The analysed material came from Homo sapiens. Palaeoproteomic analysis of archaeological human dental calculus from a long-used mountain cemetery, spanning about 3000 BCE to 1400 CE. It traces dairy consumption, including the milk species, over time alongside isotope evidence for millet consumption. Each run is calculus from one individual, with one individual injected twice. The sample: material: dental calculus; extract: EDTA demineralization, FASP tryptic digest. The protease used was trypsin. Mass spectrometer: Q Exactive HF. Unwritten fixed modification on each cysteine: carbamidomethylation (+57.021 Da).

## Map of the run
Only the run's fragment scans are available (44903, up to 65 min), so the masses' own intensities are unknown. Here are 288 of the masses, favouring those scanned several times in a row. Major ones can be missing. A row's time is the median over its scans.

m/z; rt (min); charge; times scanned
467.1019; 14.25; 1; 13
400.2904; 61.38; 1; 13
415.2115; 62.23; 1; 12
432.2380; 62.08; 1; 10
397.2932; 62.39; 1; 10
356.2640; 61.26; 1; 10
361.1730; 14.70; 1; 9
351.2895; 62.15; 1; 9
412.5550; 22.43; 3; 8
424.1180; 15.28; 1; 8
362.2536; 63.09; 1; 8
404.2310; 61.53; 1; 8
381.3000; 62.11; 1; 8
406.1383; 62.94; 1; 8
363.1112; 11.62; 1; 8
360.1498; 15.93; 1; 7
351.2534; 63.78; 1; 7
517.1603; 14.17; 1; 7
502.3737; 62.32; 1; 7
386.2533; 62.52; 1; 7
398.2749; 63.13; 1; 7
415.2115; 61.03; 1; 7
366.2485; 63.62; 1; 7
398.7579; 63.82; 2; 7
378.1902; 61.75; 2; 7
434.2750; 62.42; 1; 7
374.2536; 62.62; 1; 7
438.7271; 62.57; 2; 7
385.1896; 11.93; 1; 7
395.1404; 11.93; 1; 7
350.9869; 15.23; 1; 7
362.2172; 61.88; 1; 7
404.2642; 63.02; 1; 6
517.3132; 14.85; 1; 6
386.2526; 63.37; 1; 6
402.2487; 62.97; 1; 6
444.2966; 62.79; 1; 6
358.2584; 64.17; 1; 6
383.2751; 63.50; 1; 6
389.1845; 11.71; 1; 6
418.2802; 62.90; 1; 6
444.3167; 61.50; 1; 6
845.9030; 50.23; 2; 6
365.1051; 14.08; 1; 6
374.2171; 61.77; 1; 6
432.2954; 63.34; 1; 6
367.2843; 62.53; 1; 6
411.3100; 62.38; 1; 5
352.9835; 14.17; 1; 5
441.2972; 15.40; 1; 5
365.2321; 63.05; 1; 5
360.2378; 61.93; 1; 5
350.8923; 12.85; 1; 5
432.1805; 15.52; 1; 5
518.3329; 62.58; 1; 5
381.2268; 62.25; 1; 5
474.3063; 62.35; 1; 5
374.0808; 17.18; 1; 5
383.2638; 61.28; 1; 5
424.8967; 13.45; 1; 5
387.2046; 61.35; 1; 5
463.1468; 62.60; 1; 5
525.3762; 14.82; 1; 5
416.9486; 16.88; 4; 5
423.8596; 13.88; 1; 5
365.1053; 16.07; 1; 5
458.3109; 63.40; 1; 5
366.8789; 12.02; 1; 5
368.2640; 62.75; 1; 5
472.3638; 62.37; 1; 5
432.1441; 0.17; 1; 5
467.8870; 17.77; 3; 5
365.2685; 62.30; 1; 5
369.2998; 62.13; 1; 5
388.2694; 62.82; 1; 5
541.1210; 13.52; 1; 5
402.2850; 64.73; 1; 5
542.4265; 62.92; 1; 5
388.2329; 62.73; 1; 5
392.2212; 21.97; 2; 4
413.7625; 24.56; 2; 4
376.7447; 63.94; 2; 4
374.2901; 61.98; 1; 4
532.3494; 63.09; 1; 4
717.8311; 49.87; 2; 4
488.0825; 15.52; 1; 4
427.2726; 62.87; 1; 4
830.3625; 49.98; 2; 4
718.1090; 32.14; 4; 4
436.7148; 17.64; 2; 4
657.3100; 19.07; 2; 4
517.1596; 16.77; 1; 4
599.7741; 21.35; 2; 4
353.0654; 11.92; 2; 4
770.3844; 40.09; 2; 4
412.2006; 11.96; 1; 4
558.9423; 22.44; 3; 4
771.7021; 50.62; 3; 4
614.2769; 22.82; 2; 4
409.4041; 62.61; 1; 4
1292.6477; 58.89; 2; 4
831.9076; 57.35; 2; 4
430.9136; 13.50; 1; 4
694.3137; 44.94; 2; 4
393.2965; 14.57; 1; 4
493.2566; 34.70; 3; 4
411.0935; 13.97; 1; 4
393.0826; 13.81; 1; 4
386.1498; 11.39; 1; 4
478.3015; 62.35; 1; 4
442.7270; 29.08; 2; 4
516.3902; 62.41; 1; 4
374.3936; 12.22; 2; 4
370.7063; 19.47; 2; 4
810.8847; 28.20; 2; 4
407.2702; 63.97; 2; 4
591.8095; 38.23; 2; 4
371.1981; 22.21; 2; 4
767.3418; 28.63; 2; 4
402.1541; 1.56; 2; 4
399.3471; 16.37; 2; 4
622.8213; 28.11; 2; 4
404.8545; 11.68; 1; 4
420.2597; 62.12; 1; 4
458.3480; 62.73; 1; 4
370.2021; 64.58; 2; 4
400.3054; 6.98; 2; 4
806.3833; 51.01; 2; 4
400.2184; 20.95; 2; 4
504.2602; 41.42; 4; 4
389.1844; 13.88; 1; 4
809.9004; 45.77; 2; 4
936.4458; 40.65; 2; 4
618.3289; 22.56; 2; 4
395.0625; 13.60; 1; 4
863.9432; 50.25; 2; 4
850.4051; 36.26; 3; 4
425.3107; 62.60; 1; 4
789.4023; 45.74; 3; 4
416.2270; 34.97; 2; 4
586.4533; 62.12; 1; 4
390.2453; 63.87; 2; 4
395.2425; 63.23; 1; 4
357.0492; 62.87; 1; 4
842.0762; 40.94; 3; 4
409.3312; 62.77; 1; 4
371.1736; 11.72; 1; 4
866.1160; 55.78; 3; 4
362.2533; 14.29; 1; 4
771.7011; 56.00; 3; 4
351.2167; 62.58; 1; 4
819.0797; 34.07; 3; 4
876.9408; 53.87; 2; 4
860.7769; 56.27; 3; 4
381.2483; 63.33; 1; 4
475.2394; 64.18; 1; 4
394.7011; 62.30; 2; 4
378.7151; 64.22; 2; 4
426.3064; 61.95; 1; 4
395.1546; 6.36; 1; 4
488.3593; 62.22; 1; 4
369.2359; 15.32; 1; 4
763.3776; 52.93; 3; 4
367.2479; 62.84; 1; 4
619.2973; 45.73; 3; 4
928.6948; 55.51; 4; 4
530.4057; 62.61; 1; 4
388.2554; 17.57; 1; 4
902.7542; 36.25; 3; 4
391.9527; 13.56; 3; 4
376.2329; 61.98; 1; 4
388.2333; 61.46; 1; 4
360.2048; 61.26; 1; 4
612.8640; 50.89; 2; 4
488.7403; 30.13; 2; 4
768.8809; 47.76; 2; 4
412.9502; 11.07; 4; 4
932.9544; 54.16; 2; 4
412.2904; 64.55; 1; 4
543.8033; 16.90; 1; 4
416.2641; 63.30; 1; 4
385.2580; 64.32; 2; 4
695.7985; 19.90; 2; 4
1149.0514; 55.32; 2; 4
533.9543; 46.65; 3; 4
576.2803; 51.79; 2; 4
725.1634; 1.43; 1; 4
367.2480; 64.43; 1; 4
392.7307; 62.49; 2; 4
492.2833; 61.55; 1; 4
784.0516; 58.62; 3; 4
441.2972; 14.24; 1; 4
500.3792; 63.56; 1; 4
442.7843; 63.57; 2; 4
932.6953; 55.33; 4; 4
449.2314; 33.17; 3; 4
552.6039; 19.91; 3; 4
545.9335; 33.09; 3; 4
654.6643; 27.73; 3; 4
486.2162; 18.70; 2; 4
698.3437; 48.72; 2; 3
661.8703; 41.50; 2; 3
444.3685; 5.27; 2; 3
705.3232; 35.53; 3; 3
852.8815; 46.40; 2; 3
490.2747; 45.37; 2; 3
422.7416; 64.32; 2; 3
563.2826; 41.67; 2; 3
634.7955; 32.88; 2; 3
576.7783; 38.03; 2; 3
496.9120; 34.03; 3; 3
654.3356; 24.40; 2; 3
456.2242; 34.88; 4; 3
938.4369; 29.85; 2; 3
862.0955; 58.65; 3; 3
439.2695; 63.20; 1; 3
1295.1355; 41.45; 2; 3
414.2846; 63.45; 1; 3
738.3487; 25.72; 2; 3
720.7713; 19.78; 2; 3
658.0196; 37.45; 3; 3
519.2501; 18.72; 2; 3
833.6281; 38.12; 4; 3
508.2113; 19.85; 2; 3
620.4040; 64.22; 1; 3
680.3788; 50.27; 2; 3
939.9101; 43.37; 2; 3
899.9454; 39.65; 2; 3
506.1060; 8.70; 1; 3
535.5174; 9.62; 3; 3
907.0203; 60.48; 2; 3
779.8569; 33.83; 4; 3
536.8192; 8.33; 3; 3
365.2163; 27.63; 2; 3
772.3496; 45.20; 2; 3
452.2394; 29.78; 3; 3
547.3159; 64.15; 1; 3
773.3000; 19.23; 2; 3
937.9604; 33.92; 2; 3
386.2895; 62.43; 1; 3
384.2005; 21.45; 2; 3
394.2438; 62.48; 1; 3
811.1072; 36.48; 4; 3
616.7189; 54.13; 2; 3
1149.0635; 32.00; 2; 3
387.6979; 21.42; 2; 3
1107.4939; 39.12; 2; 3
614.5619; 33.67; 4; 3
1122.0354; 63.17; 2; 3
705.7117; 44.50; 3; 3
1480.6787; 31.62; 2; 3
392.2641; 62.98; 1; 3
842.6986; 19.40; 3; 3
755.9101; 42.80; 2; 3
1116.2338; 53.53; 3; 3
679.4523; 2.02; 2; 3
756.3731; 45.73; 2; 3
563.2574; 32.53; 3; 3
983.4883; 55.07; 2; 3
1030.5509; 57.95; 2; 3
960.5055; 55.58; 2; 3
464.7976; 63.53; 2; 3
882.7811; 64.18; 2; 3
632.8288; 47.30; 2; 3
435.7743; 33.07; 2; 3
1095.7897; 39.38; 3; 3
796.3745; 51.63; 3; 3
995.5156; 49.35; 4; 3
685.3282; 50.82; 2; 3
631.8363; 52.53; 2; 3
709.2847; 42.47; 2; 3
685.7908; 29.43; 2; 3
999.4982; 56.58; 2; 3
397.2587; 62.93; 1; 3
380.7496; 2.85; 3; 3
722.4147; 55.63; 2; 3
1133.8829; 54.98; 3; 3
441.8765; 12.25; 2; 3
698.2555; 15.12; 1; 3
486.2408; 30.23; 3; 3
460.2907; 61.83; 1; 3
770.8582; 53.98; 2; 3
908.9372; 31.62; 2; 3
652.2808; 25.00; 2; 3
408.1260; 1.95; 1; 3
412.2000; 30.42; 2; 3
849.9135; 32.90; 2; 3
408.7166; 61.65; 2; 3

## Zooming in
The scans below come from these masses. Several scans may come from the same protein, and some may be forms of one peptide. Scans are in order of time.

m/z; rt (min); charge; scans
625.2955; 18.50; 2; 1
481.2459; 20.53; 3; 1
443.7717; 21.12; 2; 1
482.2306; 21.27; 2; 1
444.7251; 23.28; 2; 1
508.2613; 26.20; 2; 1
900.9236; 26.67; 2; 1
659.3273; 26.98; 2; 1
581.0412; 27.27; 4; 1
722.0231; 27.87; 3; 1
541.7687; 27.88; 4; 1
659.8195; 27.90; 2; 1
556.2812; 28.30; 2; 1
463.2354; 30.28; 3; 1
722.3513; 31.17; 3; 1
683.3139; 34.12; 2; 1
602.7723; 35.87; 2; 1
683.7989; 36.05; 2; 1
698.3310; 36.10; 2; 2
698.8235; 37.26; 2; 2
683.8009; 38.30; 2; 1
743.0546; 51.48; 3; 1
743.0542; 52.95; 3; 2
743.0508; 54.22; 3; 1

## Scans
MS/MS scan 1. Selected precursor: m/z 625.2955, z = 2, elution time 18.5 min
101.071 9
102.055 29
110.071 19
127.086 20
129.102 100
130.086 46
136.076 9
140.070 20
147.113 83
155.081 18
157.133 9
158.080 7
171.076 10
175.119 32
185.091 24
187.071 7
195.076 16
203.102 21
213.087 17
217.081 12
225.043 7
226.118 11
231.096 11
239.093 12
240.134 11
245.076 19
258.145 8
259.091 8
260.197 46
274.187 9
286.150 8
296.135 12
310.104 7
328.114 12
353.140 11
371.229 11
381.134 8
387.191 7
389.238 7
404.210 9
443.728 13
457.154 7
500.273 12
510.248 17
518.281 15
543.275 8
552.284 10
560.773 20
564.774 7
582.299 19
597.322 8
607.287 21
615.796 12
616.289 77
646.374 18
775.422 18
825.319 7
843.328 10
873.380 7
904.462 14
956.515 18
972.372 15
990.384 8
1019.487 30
ID: Q(+0.98)TDEEKEELK
ID confidence: 99%
Assignments:
102.055: a1
129.102: y1-H2O
130.086: y1-NH3
147.113: y1
203.102: a2
213.087: b2-H2O
217.081: int TD
231.096: b2
240.134: int EK-H2O
245.076: int DE
258.145: int EK
259.091: int EE
260.197: y2
328.114: b3-H2O
371.229: y3-H2O
389.238: y3
443.728: y7-H2O++
457.154: b4-H2O
500.273: y4-H2O
510.248: y8++
518.281: y4
560.773: y9++
616.289: p-H2O++
646.374: y5
775.422: y6
843.328: b7-H2O
904.462: y7
972.372: b8-H2O
990.384: b8
1019.487: y8

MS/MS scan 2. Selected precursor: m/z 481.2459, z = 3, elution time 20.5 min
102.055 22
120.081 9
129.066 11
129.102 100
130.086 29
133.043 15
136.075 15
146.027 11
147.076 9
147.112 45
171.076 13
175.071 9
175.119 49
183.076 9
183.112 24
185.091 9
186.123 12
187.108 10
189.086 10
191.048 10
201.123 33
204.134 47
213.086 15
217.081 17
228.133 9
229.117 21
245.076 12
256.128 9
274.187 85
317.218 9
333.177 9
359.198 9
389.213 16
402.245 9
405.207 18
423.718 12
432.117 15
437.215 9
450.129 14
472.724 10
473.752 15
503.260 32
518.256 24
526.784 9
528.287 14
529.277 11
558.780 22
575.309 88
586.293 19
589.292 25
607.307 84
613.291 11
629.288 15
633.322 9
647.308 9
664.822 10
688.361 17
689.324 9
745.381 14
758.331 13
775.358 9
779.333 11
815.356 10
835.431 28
ID: IDPSRPM(+15.99)TPQQR
ID confidence: 85%
Alternative assignments: IDPSRP(+15.99)MTPQQR (confidence 15%)
Same sequence; the site is what is uncertain.
Assignments, assuming the first:
175.119: y1
201.123: a2
229.117: b2
405.207: y10+++
437.215: y7++
526.784: y9-CH4SO++
528.287: y4
558.780: y9++
575.309: y10-CH4SO++
607.307: y10++
664.822: y11++

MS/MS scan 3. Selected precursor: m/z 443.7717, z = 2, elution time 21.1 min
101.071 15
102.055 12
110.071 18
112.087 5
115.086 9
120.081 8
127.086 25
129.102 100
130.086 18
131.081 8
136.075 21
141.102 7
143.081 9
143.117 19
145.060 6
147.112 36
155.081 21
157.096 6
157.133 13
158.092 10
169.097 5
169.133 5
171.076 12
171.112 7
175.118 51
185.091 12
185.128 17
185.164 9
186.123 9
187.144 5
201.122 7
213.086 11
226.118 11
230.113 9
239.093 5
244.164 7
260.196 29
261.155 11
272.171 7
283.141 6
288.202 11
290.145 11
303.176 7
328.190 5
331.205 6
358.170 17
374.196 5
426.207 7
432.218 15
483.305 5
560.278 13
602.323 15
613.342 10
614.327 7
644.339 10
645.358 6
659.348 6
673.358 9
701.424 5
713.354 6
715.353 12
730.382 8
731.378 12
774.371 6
ID: GKN(+0.98)VLINK
ID confidence: 55%
Alternative assignments: GKNVLIN(+0.98)K (confidence 5%)
Same sequence; the site is what is uncertain.
Assignments, assuming the first:
129.102: y1-H2O
130.086: y1-NH3
147.112: y1
169.097: b2-NH3
186.123: b2
244.164: y4++
261.155: y2
283.141: b3-H2O
701.424: y6

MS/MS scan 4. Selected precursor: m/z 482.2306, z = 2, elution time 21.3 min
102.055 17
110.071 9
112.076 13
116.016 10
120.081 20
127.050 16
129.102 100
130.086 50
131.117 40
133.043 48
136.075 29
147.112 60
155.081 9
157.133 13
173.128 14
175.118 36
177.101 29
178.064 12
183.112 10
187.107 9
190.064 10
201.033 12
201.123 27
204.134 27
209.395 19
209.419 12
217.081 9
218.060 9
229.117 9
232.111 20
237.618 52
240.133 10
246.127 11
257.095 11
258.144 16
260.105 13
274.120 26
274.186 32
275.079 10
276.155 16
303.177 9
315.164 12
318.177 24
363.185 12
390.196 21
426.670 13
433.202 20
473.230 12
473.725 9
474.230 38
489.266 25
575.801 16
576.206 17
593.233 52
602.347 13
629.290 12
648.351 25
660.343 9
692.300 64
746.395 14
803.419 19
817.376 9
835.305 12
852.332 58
ID: CGGSIVNEK
ID confidence: 99%
Assignments:
102.055: immonium E
129.102: y1-H2O
130.086: y1-NH3
133.043: a1
147.112: y1
190.064: a2
218.060: b2
258.144: y2-H2O
275.079: b3
276.155: y2
315.164: int GGSI
390.196: y3
473.230: p-H2O++
473.725: p-NH3++
489.266: y4
602.347: y5
746.395: y7
803.419: y8

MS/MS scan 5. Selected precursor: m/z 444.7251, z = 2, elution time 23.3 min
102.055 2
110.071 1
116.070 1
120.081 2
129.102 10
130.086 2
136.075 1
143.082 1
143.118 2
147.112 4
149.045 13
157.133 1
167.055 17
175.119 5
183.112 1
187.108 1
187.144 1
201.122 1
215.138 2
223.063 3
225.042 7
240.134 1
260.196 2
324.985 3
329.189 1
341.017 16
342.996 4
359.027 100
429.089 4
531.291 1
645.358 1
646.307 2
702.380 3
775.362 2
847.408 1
ID: IEDN(+0.98)QIR
ID confidence: 45%
Alternative assignments: IEDNQ(+0.98)IR (confidence 30%)
Same sequence; the site is what is uncertain.
Assignments, assuming the first:
102.055: immonium E
175.119: y1
215.138: a2
531.291: y4
646.307: y5
775.362: y6

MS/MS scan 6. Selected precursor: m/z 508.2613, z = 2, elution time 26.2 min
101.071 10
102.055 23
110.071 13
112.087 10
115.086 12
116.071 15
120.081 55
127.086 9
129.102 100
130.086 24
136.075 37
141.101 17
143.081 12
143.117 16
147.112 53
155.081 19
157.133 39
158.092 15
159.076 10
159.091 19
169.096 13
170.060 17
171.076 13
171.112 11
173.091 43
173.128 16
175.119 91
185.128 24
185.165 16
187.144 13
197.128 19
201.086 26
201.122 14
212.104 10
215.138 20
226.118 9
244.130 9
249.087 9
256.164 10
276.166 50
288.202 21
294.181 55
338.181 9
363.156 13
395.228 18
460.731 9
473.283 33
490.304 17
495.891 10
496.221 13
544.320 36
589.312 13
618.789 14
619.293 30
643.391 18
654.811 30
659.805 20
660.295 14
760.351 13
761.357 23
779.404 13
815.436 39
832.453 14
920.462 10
ID: AEGDVAALNR
ID confidence: 85%
Assignments:
102.055: immonium E
112.087: immonium R-NH3
158.092: y1-NH3
173.091: a2
175.119: y1
201.086: b2
256.164: int AAL
473.283: y4
544.320: y5
643.391: y6
815.436: y8

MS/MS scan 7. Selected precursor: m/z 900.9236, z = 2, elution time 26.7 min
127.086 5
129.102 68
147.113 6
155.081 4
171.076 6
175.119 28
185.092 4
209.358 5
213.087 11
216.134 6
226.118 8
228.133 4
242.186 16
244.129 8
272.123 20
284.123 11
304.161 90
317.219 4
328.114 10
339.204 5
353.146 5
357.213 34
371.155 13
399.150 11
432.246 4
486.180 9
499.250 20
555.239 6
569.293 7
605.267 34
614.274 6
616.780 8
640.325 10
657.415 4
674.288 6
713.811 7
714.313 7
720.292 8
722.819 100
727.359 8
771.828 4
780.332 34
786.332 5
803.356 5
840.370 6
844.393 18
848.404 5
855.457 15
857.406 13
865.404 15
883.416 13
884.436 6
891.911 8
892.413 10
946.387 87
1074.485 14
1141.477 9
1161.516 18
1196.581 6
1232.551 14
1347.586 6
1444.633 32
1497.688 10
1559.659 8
ID: IKDPDASKPEDWDER
ID confidence: 99%
Assignments:
175.119: y1
185.092: int DP-CO
213.087: int DP
216.134: int SK
242.186: b2
244.129: int KD
284.123: int PDA
304.161: y2
328.114: int DPD
339.204: b3-H2O
357.213: b3
371.155: int PDAS
399.150: int DPDA
499.250: int PDASK
569.293: b5
605.267: y4
616.780: y10++
640.325: b6
674.288: y11++
713.811: y12-H2O++
714.313: y12-NH3++
720.292: y5
722.819: y12++
727.359: b7
780.332: y13++
855.457: b8
891.911: p-H2O++
892.413: p-NH3++
946.387: y7
1074.485: y8
1161.516: y9
1196.581: b11
1232.551: y10
1347.586: y11
1444.633: y12
1497.688: b13
1559.659: y13

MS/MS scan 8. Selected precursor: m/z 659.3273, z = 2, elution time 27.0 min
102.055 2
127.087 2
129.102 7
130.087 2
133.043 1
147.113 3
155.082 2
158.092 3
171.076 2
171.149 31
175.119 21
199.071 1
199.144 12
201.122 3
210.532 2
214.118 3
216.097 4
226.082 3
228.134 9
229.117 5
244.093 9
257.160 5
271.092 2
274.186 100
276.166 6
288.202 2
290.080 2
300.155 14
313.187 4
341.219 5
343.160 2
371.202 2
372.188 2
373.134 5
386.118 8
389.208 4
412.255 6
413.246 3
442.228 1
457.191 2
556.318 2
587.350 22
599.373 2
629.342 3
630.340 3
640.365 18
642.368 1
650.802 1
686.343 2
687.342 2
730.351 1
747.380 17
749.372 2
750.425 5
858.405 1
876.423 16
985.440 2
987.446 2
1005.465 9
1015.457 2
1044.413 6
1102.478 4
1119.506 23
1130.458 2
ID: VVNEECPTITR
ID confidence: 99%
Assignments:
102.055: immonium E
133.043: immonium C(cam)
158.092: y1-NH3
171.149: a2
175.119: y1
199.144: b2
276.166: y2
313.187: b3
343.160: int VNE
373.134: int NEE
442.228: b4
587.350: y5
730.351: y6-NH3
747.380: y6
858.405: y7-H2O
876.423: y7
987.446: y8-H2O
1005.465: y8
1102.478: y9-NH3
1119.506: y9

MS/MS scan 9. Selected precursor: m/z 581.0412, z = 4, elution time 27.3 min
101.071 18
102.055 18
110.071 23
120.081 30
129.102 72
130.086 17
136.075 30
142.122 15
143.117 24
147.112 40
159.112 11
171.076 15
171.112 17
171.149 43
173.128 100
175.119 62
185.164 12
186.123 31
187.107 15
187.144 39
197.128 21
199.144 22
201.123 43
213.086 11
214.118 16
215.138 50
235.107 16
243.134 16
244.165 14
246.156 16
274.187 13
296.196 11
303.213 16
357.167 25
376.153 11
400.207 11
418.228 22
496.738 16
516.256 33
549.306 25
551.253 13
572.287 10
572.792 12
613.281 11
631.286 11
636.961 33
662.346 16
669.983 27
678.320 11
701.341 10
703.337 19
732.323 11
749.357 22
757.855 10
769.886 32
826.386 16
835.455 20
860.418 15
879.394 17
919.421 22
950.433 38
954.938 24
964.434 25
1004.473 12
ID: ITVVAGEHNIEETEHTEQ(+0.98)KR
ID confidence: 95%
Assignments:
102.055: immonium E
110.071: immonium H
175.119: y1
187.144: a2
197.128: b2-H2O
215.138: b2
296.196: b3-H2O
303.213: y2
400.207: y6++
551.253: y13+++
613.281: y15+++
636.961: y16+++
662.346: y5
669.983: y17+++
757.855: y12++
826.386: y13++
919.421: y15++
954.938: y16++
1004.473: y17++

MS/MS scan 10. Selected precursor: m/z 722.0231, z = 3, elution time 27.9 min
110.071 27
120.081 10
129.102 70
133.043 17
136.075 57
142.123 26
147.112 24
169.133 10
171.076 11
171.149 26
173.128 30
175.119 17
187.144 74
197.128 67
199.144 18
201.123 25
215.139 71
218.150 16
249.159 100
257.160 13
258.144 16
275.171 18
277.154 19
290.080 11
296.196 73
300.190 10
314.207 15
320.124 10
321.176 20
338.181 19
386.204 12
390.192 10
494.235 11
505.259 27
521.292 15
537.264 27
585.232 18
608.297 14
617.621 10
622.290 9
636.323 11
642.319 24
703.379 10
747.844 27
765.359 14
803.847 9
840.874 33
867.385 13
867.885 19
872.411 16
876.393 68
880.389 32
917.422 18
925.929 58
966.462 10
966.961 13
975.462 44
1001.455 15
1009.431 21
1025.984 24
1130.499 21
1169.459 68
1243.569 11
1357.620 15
Compared with scan 9, this peptide measures about 157.09 Da lighter. Shared peaks include scan 9's b2. Moved by the same mass, divided by the ion's charge: that scan's y5 to 505.259 (y4 here), y13++ to 747.844 (y12++ here), y15++ to 840.874 (y14++ here), y16++ to 876.393 (y15++ here), y17++ to 925.929 (y16++ here).
ID: ITVVAGEHNIEETEHTEQK
ID confidence: 99%
Assignments:
110.071: immonium H
129.102: y1-H2O
147.112: y1
171.149: int VV-CO
173.128: int TV-CO
187.144: a2
197.128: b2-H2O
199.144: int VV
201.123: int TV
215.139: b2
257.160: y2-H2O
258.144: y2-NH3
275.171: y2
296.196: b3-H2O
300.190: int TVV
314.207: b3
386.204: y3-H2O
494.235: int EHNI
505.259: y4
617.621: y16+++
622.290: y10++
642.319: y5
747.844: y12++
803.847: y13-NH3++
840.874: y14++
867.385: y15-H2O++
867.885: y15-NH3++
872.411: y7
876.393: y15++
917.422: y16-NH3++
925.929: y16++
966.462: y17-H2O++
966.961: y17-H2O++ isotope
975.462: y17++
1001.455: y8
1025.984: y18++
1130.499: y9
1243.569: y10
1357.620: y11

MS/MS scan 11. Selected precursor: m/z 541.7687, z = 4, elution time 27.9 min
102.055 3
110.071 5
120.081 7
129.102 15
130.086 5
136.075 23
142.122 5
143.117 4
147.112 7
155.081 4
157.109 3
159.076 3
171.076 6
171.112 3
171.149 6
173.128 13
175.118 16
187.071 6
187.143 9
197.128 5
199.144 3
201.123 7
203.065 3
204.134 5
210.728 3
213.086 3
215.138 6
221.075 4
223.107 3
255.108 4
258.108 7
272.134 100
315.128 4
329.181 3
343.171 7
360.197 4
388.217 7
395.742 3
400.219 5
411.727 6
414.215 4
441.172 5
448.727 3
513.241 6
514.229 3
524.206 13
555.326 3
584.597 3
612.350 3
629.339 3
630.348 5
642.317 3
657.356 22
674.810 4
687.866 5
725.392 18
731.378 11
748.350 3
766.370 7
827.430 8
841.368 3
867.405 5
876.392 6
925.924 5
Same neutral mass as scan 10, in a different charge state and at about the same time. Recurring here: that scan's b2, y1, y5, y15++ and y16++.
ID: ITVVAGEHNIEETEHTEQK
ID confidence: 90%
Assignments:
102.055: immonium E
110.071: immonium H
129.102: y1-H2O
130.086: y1-NH3
147.112: y1
187.143: a2
197.128: b2-H2O
215.138: b2
584.597: y15+++
642.317: y5
876.392: y15++
925.924: y16++

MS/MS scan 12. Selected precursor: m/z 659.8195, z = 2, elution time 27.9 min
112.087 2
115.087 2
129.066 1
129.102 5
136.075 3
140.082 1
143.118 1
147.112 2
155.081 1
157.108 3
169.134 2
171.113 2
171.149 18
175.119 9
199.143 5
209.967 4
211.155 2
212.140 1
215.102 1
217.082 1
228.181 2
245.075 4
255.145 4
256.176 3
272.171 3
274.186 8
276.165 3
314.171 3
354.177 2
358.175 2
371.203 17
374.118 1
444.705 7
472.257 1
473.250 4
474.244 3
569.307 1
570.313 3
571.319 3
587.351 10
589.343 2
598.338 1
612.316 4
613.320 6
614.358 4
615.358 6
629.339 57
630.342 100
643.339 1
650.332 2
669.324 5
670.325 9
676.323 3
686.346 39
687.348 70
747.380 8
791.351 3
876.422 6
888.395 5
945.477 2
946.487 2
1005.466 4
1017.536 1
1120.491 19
Against scan 8, this peptide measures about 0.98 Da heavier. Recurring here: scan 8's b2, y1, y2, y5, y6, y7 and y8. Shifted by that mass: that scan's b3 to 314.171, y9 to 1120.491.
ID: VVN(+0.98)EECPTITR
ID confidence: 99%
Assignments:
112.087: immonium R-NH3
157.108: y1-H2O
171.149: a2
175.119: y1
199.143: b2
276.165: y2
314.171: b3
587.351: y5
747.380: y6
876.422: y7
1005.466: y8
1120.491: y9

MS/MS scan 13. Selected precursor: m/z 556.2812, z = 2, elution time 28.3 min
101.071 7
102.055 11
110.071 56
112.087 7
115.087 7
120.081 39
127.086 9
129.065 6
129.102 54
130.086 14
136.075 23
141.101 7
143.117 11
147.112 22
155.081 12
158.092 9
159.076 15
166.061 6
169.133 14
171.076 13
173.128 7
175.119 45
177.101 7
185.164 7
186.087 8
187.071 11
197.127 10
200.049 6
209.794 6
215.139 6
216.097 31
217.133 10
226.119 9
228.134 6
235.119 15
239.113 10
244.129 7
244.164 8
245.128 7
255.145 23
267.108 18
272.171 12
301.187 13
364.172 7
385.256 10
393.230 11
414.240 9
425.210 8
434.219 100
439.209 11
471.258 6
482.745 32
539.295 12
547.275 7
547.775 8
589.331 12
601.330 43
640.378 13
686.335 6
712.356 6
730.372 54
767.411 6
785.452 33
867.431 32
ID: FPHESELPR
ID confidence: 99%
Assignments:
102.055: immonium E
110.071: immonium H
112.087: immonium R-NH3
120.081: immonium F
158.092: y1-NH3
175.119: y1
217.133: a2
235.119: int PH
239.113: int HE-CO
245.128: b2
255.145: y2-NH3
267.108: int HE
272.171: y2
364.172: b3-H2O
385.256: y3
425.210: y7-H2O++
434.219: y7++
482.745: y8++
547.275: p-H2O++
547.775: p-H2O++ isotope
601.330: y5
712.356: y6-H2O
730.372: y6
867.431: y7

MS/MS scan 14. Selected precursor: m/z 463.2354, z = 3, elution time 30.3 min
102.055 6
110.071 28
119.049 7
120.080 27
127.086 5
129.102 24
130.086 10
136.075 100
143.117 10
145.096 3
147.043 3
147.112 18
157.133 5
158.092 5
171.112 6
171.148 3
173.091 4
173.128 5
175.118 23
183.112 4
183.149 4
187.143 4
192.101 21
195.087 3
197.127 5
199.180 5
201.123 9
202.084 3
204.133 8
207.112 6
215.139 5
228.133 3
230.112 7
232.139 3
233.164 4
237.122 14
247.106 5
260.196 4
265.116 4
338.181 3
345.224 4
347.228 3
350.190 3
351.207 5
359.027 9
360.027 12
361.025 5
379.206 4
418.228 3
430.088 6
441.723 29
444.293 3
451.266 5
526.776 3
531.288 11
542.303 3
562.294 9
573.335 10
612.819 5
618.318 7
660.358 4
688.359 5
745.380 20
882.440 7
ID: YTAGIHGN(+0.98)EVLGR
ID confidence: 99%
Assignments:
102.055: immonium E
110.071: immonium H
136.075: immonium Y
143.117: int GI-CO
145.096: int TA-CO
158.092: y1-NH3
171.112: int GI
173.091: int TA
175.118: y1
195.087: int HG
230.112: int TAG
232.139: y2
237.122: a2
247.106: b2-H2O
265.116: b2
345.224: y3
379.206: int AGIH
441.723: y8++
444.293: y4
526.776: y10++
562.294: y11++
573.335: y5
612.819: y12++
688.359: y6
745.380: y7
882.440: y8

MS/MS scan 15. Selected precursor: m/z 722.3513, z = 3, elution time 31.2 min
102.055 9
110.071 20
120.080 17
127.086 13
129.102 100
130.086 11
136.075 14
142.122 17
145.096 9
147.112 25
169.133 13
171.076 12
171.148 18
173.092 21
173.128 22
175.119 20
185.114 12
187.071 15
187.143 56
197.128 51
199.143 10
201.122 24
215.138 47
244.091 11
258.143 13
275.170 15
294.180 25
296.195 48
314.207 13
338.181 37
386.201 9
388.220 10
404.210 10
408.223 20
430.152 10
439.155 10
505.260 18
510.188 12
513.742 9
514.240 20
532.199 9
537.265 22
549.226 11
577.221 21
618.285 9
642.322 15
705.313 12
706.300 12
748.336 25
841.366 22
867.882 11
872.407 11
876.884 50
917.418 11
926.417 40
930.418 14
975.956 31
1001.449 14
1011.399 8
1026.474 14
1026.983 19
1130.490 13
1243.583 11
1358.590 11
Relative to scan 10, the neutral mass is about 0.98 Da heavier. Shared peaks include scan 10's y1, y2, y4, y5, y7, y8, y9 and y10. Moved by the same mass, divided by the ion's charge: that scan's y11 to 1358.590, y12++ to 748.336, y14++ to 841.366, y15++ to 876.884, y16++ to 926.417.
ID: ITVVAGEHN(+0.98)IEETEHTEQK
ID confidence: 98%
Assignments:
102.055: immonium E
110.071: immonium H
129.102: y1-H2O
130.086: y1-NH3
147.112: y1
171.148: int VV-CO
173.128: int TV-CO
187.071: int GE
187.143: a2
197.128: b2-H2O
199.143: int VV
201.122: int TV
215.138: b2
258.143: y2-NH3
275.170: y2
296.195: b3-H2O
314.207: b3
386.201: y3-H2O
404.210: y3
439.155: int GEHN(+0.98)
505.260: y4
642.322: y5
748.336: y12++
841.366: y14++
867.882: y15-H2O++
872.407: y7
876.884: y15++
917.418: y16-H2O++
926.417: y16++
975.956: y17++
1001.449: y8
1026.474: y18++
1026.983: y18++ isotope
1130.490: y9
1243.583: y10
1358.590: y11

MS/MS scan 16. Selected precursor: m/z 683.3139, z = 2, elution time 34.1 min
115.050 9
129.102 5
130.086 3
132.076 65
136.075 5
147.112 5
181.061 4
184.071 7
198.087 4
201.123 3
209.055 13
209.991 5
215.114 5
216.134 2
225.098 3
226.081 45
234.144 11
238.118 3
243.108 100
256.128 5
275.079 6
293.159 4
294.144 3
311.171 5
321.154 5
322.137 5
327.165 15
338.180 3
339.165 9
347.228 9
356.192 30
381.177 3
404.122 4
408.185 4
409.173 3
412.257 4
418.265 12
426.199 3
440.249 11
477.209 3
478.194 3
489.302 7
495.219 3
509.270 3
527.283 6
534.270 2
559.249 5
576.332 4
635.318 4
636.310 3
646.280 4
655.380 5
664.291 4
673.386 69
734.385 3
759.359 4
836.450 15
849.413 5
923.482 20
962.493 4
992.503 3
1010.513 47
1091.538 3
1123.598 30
ID: NCELDVTCNIK
ID confidence: 90%
Assignments:
129.102: y1-H2O
130.086: y1-NH3
147.112: y1
275.079: b2
404.122: b3
534.270: y4
635.318: y5
734.385: y6
849.413: y7
962.493: y8
1091.538: y9
Another precursor seems to contribute: NQLSSYPSAALSK [z=2] - y2 234.144, b2 243.108, y3 347.228, b3 356.192, y4 418.265, y5 489.302, y6 576.332, y7 673.386, y8 836.450, y9 923.482, y10 1010.513, y11 1123.598

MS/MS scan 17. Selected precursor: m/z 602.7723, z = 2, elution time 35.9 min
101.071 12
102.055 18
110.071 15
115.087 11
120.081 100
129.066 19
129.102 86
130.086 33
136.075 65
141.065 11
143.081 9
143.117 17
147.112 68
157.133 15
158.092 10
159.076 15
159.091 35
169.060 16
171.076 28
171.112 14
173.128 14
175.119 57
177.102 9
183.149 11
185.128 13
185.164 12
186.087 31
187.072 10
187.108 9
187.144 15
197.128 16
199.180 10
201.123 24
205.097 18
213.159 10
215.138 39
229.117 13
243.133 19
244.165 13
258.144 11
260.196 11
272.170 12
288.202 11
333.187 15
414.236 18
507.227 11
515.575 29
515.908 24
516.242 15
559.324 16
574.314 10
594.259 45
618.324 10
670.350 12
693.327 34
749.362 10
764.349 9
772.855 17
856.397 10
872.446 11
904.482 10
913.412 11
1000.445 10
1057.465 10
ID: FGSGYVSGW(+31.99)GR
ID confidence: 85%
Assignments:
120.081: immonium F
136.075: immonium Y
158.092: y1-NH3
159.091: immonium W
175.119: y1
177.102: a2
205.097: b2
507.227: y4
594.259: y5
693.327: y6
856.397: y7
913.412: y8
1000.445: y9
1057.465: y10

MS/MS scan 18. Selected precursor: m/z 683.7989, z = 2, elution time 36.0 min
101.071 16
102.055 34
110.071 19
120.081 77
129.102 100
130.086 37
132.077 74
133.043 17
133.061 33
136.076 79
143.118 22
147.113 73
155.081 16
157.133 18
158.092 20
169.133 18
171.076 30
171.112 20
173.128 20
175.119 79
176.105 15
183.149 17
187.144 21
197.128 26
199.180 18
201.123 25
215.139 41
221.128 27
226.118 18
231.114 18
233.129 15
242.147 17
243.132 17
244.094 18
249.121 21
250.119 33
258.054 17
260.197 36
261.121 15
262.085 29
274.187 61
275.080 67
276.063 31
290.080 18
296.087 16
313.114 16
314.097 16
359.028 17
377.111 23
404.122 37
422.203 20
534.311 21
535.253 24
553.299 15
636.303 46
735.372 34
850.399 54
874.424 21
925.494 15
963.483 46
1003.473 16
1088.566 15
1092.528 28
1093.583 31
Compared with scan 16, this peptide measures about 0.97 Da heavier. The peaks in common include that scan's b2, b3 and y1. Shifted by that mass: scan 16's y4 to 535.253, y5 to 636.303, y6 to 735.372, y7 to 850.399, y8 to 963.483.
ID: NCELDVTCN(+0.98)IK
ID confidence: 99%
Assignments:
102.055: immonium E
129.102: y1-H2O
130.086: y1-NH3
133.043: immonium C(cam)
147.113: y1
258.054: b2-NH3
260.197: y2
275.080: b2
377.111: int TCN(+0.98)
404.122: b3
535.253: y4
636.303: y5
735.372: y6
850.399: y7
963.483: y8
1092.528: y9

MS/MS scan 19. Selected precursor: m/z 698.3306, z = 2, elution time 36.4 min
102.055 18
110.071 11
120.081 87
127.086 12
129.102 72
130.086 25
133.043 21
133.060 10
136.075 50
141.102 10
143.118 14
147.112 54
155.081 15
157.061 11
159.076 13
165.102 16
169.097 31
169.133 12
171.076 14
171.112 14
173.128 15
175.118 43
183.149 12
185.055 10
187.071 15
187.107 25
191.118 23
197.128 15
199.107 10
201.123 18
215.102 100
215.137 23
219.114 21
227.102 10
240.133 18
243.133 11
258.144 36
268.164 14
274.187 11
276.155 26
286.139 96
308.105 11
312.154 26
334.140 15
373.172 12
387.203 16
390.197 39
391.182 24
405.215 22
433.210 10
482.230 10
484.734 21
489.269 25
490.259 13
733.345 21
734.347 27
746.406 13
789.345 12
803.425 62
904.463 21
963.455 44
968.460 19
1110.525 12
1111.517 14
Relative to scan 4, the neutral mass is about 432.20 Da heavier. Shared peaks include that scan's y1, y2, y3, y4, y7 and y8.
ID: VDAFCGGSIVNEK
ID confidence: 99%
Assignments:
102.055: immonium E
120.081: immonium F
129.102: y1-H2O
130.086: y1-NH3
133.043: immonium C(cam)
147.112: y1
159.076: int DA-CO
173.128: int SI-CO
187.071: int DA
187.107: a2
191.118: int AF-CO
201.123: int SI
215.102: b2
219.114: int AF
258.144: a3
276.155: y2
286.139: b3
308.105: int FC
334.140: int DAF
373.172: y3-NH3
390.197: y3
405.215: a4
433.210: b4
482.230: y9++
489.269: y4
746.406: y7
803.425: y8
963.455: y9
1110.525: y10

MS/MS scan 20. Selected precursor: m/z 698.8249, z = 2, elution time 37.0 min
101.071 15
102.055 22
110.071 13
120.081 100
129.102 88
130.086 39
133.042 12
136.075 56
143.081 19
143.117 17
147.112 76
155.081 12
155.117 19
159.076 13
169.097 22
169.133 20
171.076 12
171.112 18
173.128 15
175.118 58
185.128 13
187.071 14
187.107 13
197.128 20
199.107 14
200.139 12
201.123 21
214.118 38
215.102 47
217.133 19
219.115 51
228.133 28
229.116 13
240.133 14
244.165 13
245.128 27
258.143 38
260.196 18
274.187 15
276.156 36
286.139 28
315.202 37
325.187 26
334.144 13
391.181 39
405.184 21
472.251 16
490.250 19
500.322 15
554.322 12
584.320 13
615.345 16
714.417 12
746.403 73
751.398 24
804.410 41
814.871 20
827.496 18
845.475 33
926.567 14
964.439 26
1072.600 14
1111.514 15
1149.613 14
Compared with scan 19, the neutral mass is about 0.99 Da heavier. Recurring here: scan 19's b2, b3, y1 and y2. Moved by the same mass: that scan's y3 to 391.181, y4 to 490.250, y8 to 804.410, y9 to 964.439, y10 to 1111.514.
ID: VDAFCGGSIVN(+0.98)EK
ID confidence: 99%
Assignments:
102.055: immonium E
120.081: immonium F
129.102: y1-H2O
130.086: y1-NH3
133.042: immonium C(cam)
147.112: y1
187.107: a2
215.102: b2
258.143: a3
276.156: y2
286.139: b3
391.181: y3
490.250: y4
804.410: y8
964.439: y9
1111.514: y10

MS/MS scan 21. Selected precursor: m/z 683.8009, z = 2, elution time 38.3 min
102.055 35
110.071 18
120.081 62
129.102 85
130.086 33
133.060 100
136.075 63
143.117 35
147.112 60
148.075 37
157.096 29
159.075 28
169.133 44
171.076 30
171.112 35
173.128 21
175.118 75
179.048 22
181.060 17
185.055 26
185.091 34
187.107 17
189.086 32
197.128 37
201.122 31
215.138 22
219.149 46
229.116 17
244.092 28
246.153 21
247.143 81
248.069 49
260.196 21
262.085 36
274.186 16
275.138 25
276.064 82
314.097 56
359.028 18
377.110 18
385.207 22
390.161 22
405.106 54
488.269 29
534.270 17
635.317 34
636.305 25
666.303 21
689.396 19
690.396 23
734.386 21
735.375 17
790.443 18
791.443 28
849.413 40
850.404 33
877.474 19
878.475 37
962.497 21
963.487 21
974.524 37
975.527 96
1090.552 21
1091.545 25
Compared with scan 16, this peptide measures about 0.97 Da heavier. Shared peaks include scan 16's y1, y4, y5, y6, y7, y8 and y9. Moved by the same mass: scan 16's b3 to 405.106.
ID: N(+0.98)CELDVTCNIK
ID confidence: 99%
Assignments:
102.055: immonium E
129.102: y1-H2O
130.086: y1-NH3
147.112: y1
248.069: a2
260.196: y2
276.064: b2
377.110: a3
405.106: b3
534.270: y4
635.317: y5
734.386: y6
849.413: y7
962.497: y8
1091.545: y9

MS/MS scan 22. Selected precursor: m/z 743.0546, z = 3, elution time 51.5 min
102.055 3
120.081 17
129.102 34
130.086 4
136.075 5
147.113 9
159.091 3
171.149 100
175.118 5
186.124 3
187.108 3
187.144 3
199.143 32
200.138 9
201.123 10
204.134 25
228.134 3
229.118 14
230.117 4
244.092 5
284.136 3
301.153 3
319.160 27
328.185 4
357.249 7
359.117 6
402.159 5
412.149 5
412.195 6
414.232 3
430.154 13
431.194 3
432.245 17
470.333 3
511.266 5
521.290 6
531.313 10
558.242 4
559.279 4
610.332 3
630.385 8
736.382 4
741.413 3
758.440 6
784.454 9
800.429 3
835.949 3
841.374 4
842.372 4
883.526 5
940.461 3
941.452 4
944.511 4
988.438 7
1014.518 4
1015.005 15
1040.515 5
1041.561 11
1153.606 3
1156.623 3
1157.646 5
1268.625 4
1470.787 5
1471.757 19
ID: VVGGEDAKPGQ(+0.98)FPWQVVLN(+0.98)GK
ID confidence: 95%
Assignments:
102.055: immonium E
120.081: immonium F
129.102: y1-H2O
130.086: y1-NH3
147.113: y1
159.091: immonium W
171.149: a2
186.124: y2-H2O
187.108: y2-NH3
199.143: b2
200.138: int AK
201.123: int LN(+0.98)-CO
204.134: y2
228.134: int QV
229.118: int LN(+0.98)
244.092: int GGE
284.136: int PW
301.153: y3-H2O
319.160: y3
328.185: int VLN(+0.98)
359.117: int GGED
412.195: int PWQ
414.232: y4-H2O
431.194: int PGQ(+0.98)F
432.245: y4
511.266: int PWQV
521.290: y9++
531.313: y5
610.332: int PWQVV
630.385: y6
736.382: y13++
741.413: y7-NH3
758.440: y7
800.429: y14++
835.949: y15++
944.511: y8
1015.005: y19++
1471.757: y13

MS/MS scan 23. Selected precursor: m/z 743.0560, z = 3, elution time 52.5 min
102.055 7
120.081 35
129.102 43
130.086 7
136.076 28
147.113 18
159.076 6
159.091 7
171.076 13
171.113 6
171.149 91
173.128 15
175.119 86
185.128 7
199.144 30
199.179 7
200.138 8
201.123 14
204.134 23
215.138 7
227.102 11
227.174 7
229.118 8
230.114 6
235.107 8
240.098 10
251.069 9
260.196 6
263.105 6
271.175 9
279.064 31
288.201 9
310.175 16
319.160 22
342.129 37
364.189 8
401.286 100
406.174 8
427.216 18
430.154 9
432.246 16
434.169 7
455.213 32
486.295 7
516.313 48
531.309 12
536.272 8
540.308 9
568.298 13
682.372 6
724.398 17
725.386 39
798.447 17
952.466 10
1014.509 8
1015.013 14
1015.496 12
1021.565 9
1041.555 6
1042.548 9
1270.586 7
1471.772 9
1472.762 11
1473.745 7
ID: VVGGEDAKPGQFPWQVVLN(+0.98)GK via the M+1 peak
ID confidence: 65%
Alternative assignments: VVGGEDAKPGQFPWQ(+0.98)VVLN(+0.98)GK (confidence 15%); VVGGEDAKPGQ(+0.98)FPWQVVLN(+0.98)GK (confidence 5%)
Assignments, assuming the first:
102.055: immonium E
120.081: immonium F
129.102: y1-H2O
130.086: y1-NH3
147.113: y1
159.091: immonium W
171.149: a2
199.144: b2
204.134: y2
319.160: y3
432.246: y4
531.309: y5
1014.509: y19++
1015.013: y19++ isotope

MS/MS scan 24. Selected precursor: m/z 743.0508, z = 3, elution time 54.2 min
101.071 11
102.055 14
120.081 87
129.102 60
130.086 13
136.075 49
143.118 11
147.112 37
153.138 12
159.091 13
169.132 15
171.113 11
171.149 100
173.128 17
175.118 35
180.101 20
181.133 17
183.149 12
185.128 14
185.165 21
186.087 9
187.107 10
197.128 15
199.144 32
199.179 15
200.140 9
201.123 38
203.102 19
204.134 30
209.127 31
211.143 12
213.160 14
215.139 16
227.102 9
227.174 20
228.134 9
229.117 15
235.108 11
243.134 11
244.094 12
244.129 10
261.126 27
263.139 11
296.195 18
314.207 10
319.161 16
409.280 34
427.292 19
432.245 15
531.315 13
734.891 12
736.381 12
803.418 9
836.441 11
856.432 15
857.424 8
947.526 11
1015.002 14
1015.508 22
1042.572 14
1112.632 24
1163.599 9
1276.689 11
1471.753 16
Same precursor as scan 22, but 3 min later. A modification may sit on another residue here, which would move the fragments between the two sites. The peaks in common include that scan's y1, y2, y3, y4, y5, y13, y13++ and y19++.
ID: VVGGEDAKPGQFPWQ(+0.98)VVLN(+0.98)GK
ID confidence: 80%
Assignments:
101.071: immonium Q
102.055: immonium E
120.081: immonium F
129.102: y1-H2O
130.086: y1-NH3
147.112: y1
159.091: immonium W
171.149: a2
181.133: b2-H2O
187.107: y2-NH3
199.144: b2
204.134: y2
244.094: int GGE
319.161: y3
432.245: y4
531.315: y5
736.381: y13++
1015.002: y19++
1015.508: y19++ isotope
1471.753: y13

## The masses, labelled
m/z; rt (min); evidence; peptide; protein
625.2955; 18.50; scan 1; Q(+0.98)TDEEKEELK; AEBP1
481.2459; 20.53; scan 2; IDPSRPM(+15.99)TPQQR (site uncertain); AEBP1
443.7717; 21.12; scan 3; GKN(+0.98)VLINK (uncertain); CALR, if the peptide is right
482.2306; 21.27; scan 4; CGGSIVNEK; F9
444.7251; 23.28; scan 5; IEDN(+0.98)QIR (only a guess); AEBP1, if the peptide is right
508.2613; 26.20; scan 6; AEGDVAALNR; TPM4
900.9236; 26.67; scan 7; IKDPDASKPEDWDER; CALR
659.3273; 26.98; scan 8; VVNEECPTITR; AEBP1
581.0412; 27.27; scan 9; ITVVAGEHNIEETEHTEQ(+0.98)KR; F9
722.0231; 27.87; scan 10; ITVVAGEHNIEETEHTEQK; F9
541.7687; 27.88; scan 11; ITVVAGEHNIEETEHTEQK; F9
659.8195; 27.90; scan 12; VVN(+0.98)EECPTITR; AEBP1
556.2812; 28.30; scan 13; FPHESELPR; AEBP1
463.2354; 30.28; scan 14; YTAGIHGN(+0.98)EVLGR; AEBP1
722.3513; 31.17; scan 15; ITVVAGEHN(+0.98)IEETEHTEQK; F9
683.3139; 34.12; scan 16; NCELDVTCNIK; F9
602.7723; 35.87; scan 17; FGSGYVSGW(+31.99)GR; F9
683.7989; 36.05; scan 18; NCELDVTCN(+0.98)IK; F9
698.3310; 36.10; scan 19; VDAFCGGSIVNEK; F9
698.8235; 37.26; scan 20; VDAFCGGSIVN(+0.98)EK; F9
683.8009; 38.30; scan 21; N(+0.98)CELDVTCNIK; F9
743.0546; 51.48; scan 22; VVGGEDAKPGQ(+0.98)FPWQVVLN(+0.98)GK; F9
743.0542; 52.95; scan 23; VVGGEDAKPGQFPWQVVLN(+0.98)GK via the M+1 peak (modification uncertain); F9
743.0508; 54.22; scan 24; VVGGEDAKPGQFPWQ(+0.98)VVLN(+0.98)GK (uncertain); F9, if the peptide is right

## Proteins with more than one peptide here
- Scans 1, 2, 8, 12, 13 and 14: 5 peptides of Adipocyte enhancer-binding protein 1 (AEBP1, Q8IUX7). These scans cover residues 331-340, 576-586, 620-632, 880-888 and 1005-1016 of its 1158 residues. Scan 5 may belong here too.
- Scans 4, 9, 10, 11, 15, 16, 17, 18, 19, 20, 21, 22 and 23: 7 peptides of Coagulation factor IX (F9, P00740). These scans cover residues 127-137, 227-260, 275-294 and 348-358 of its 461 residues. Scan 24 may belong here too.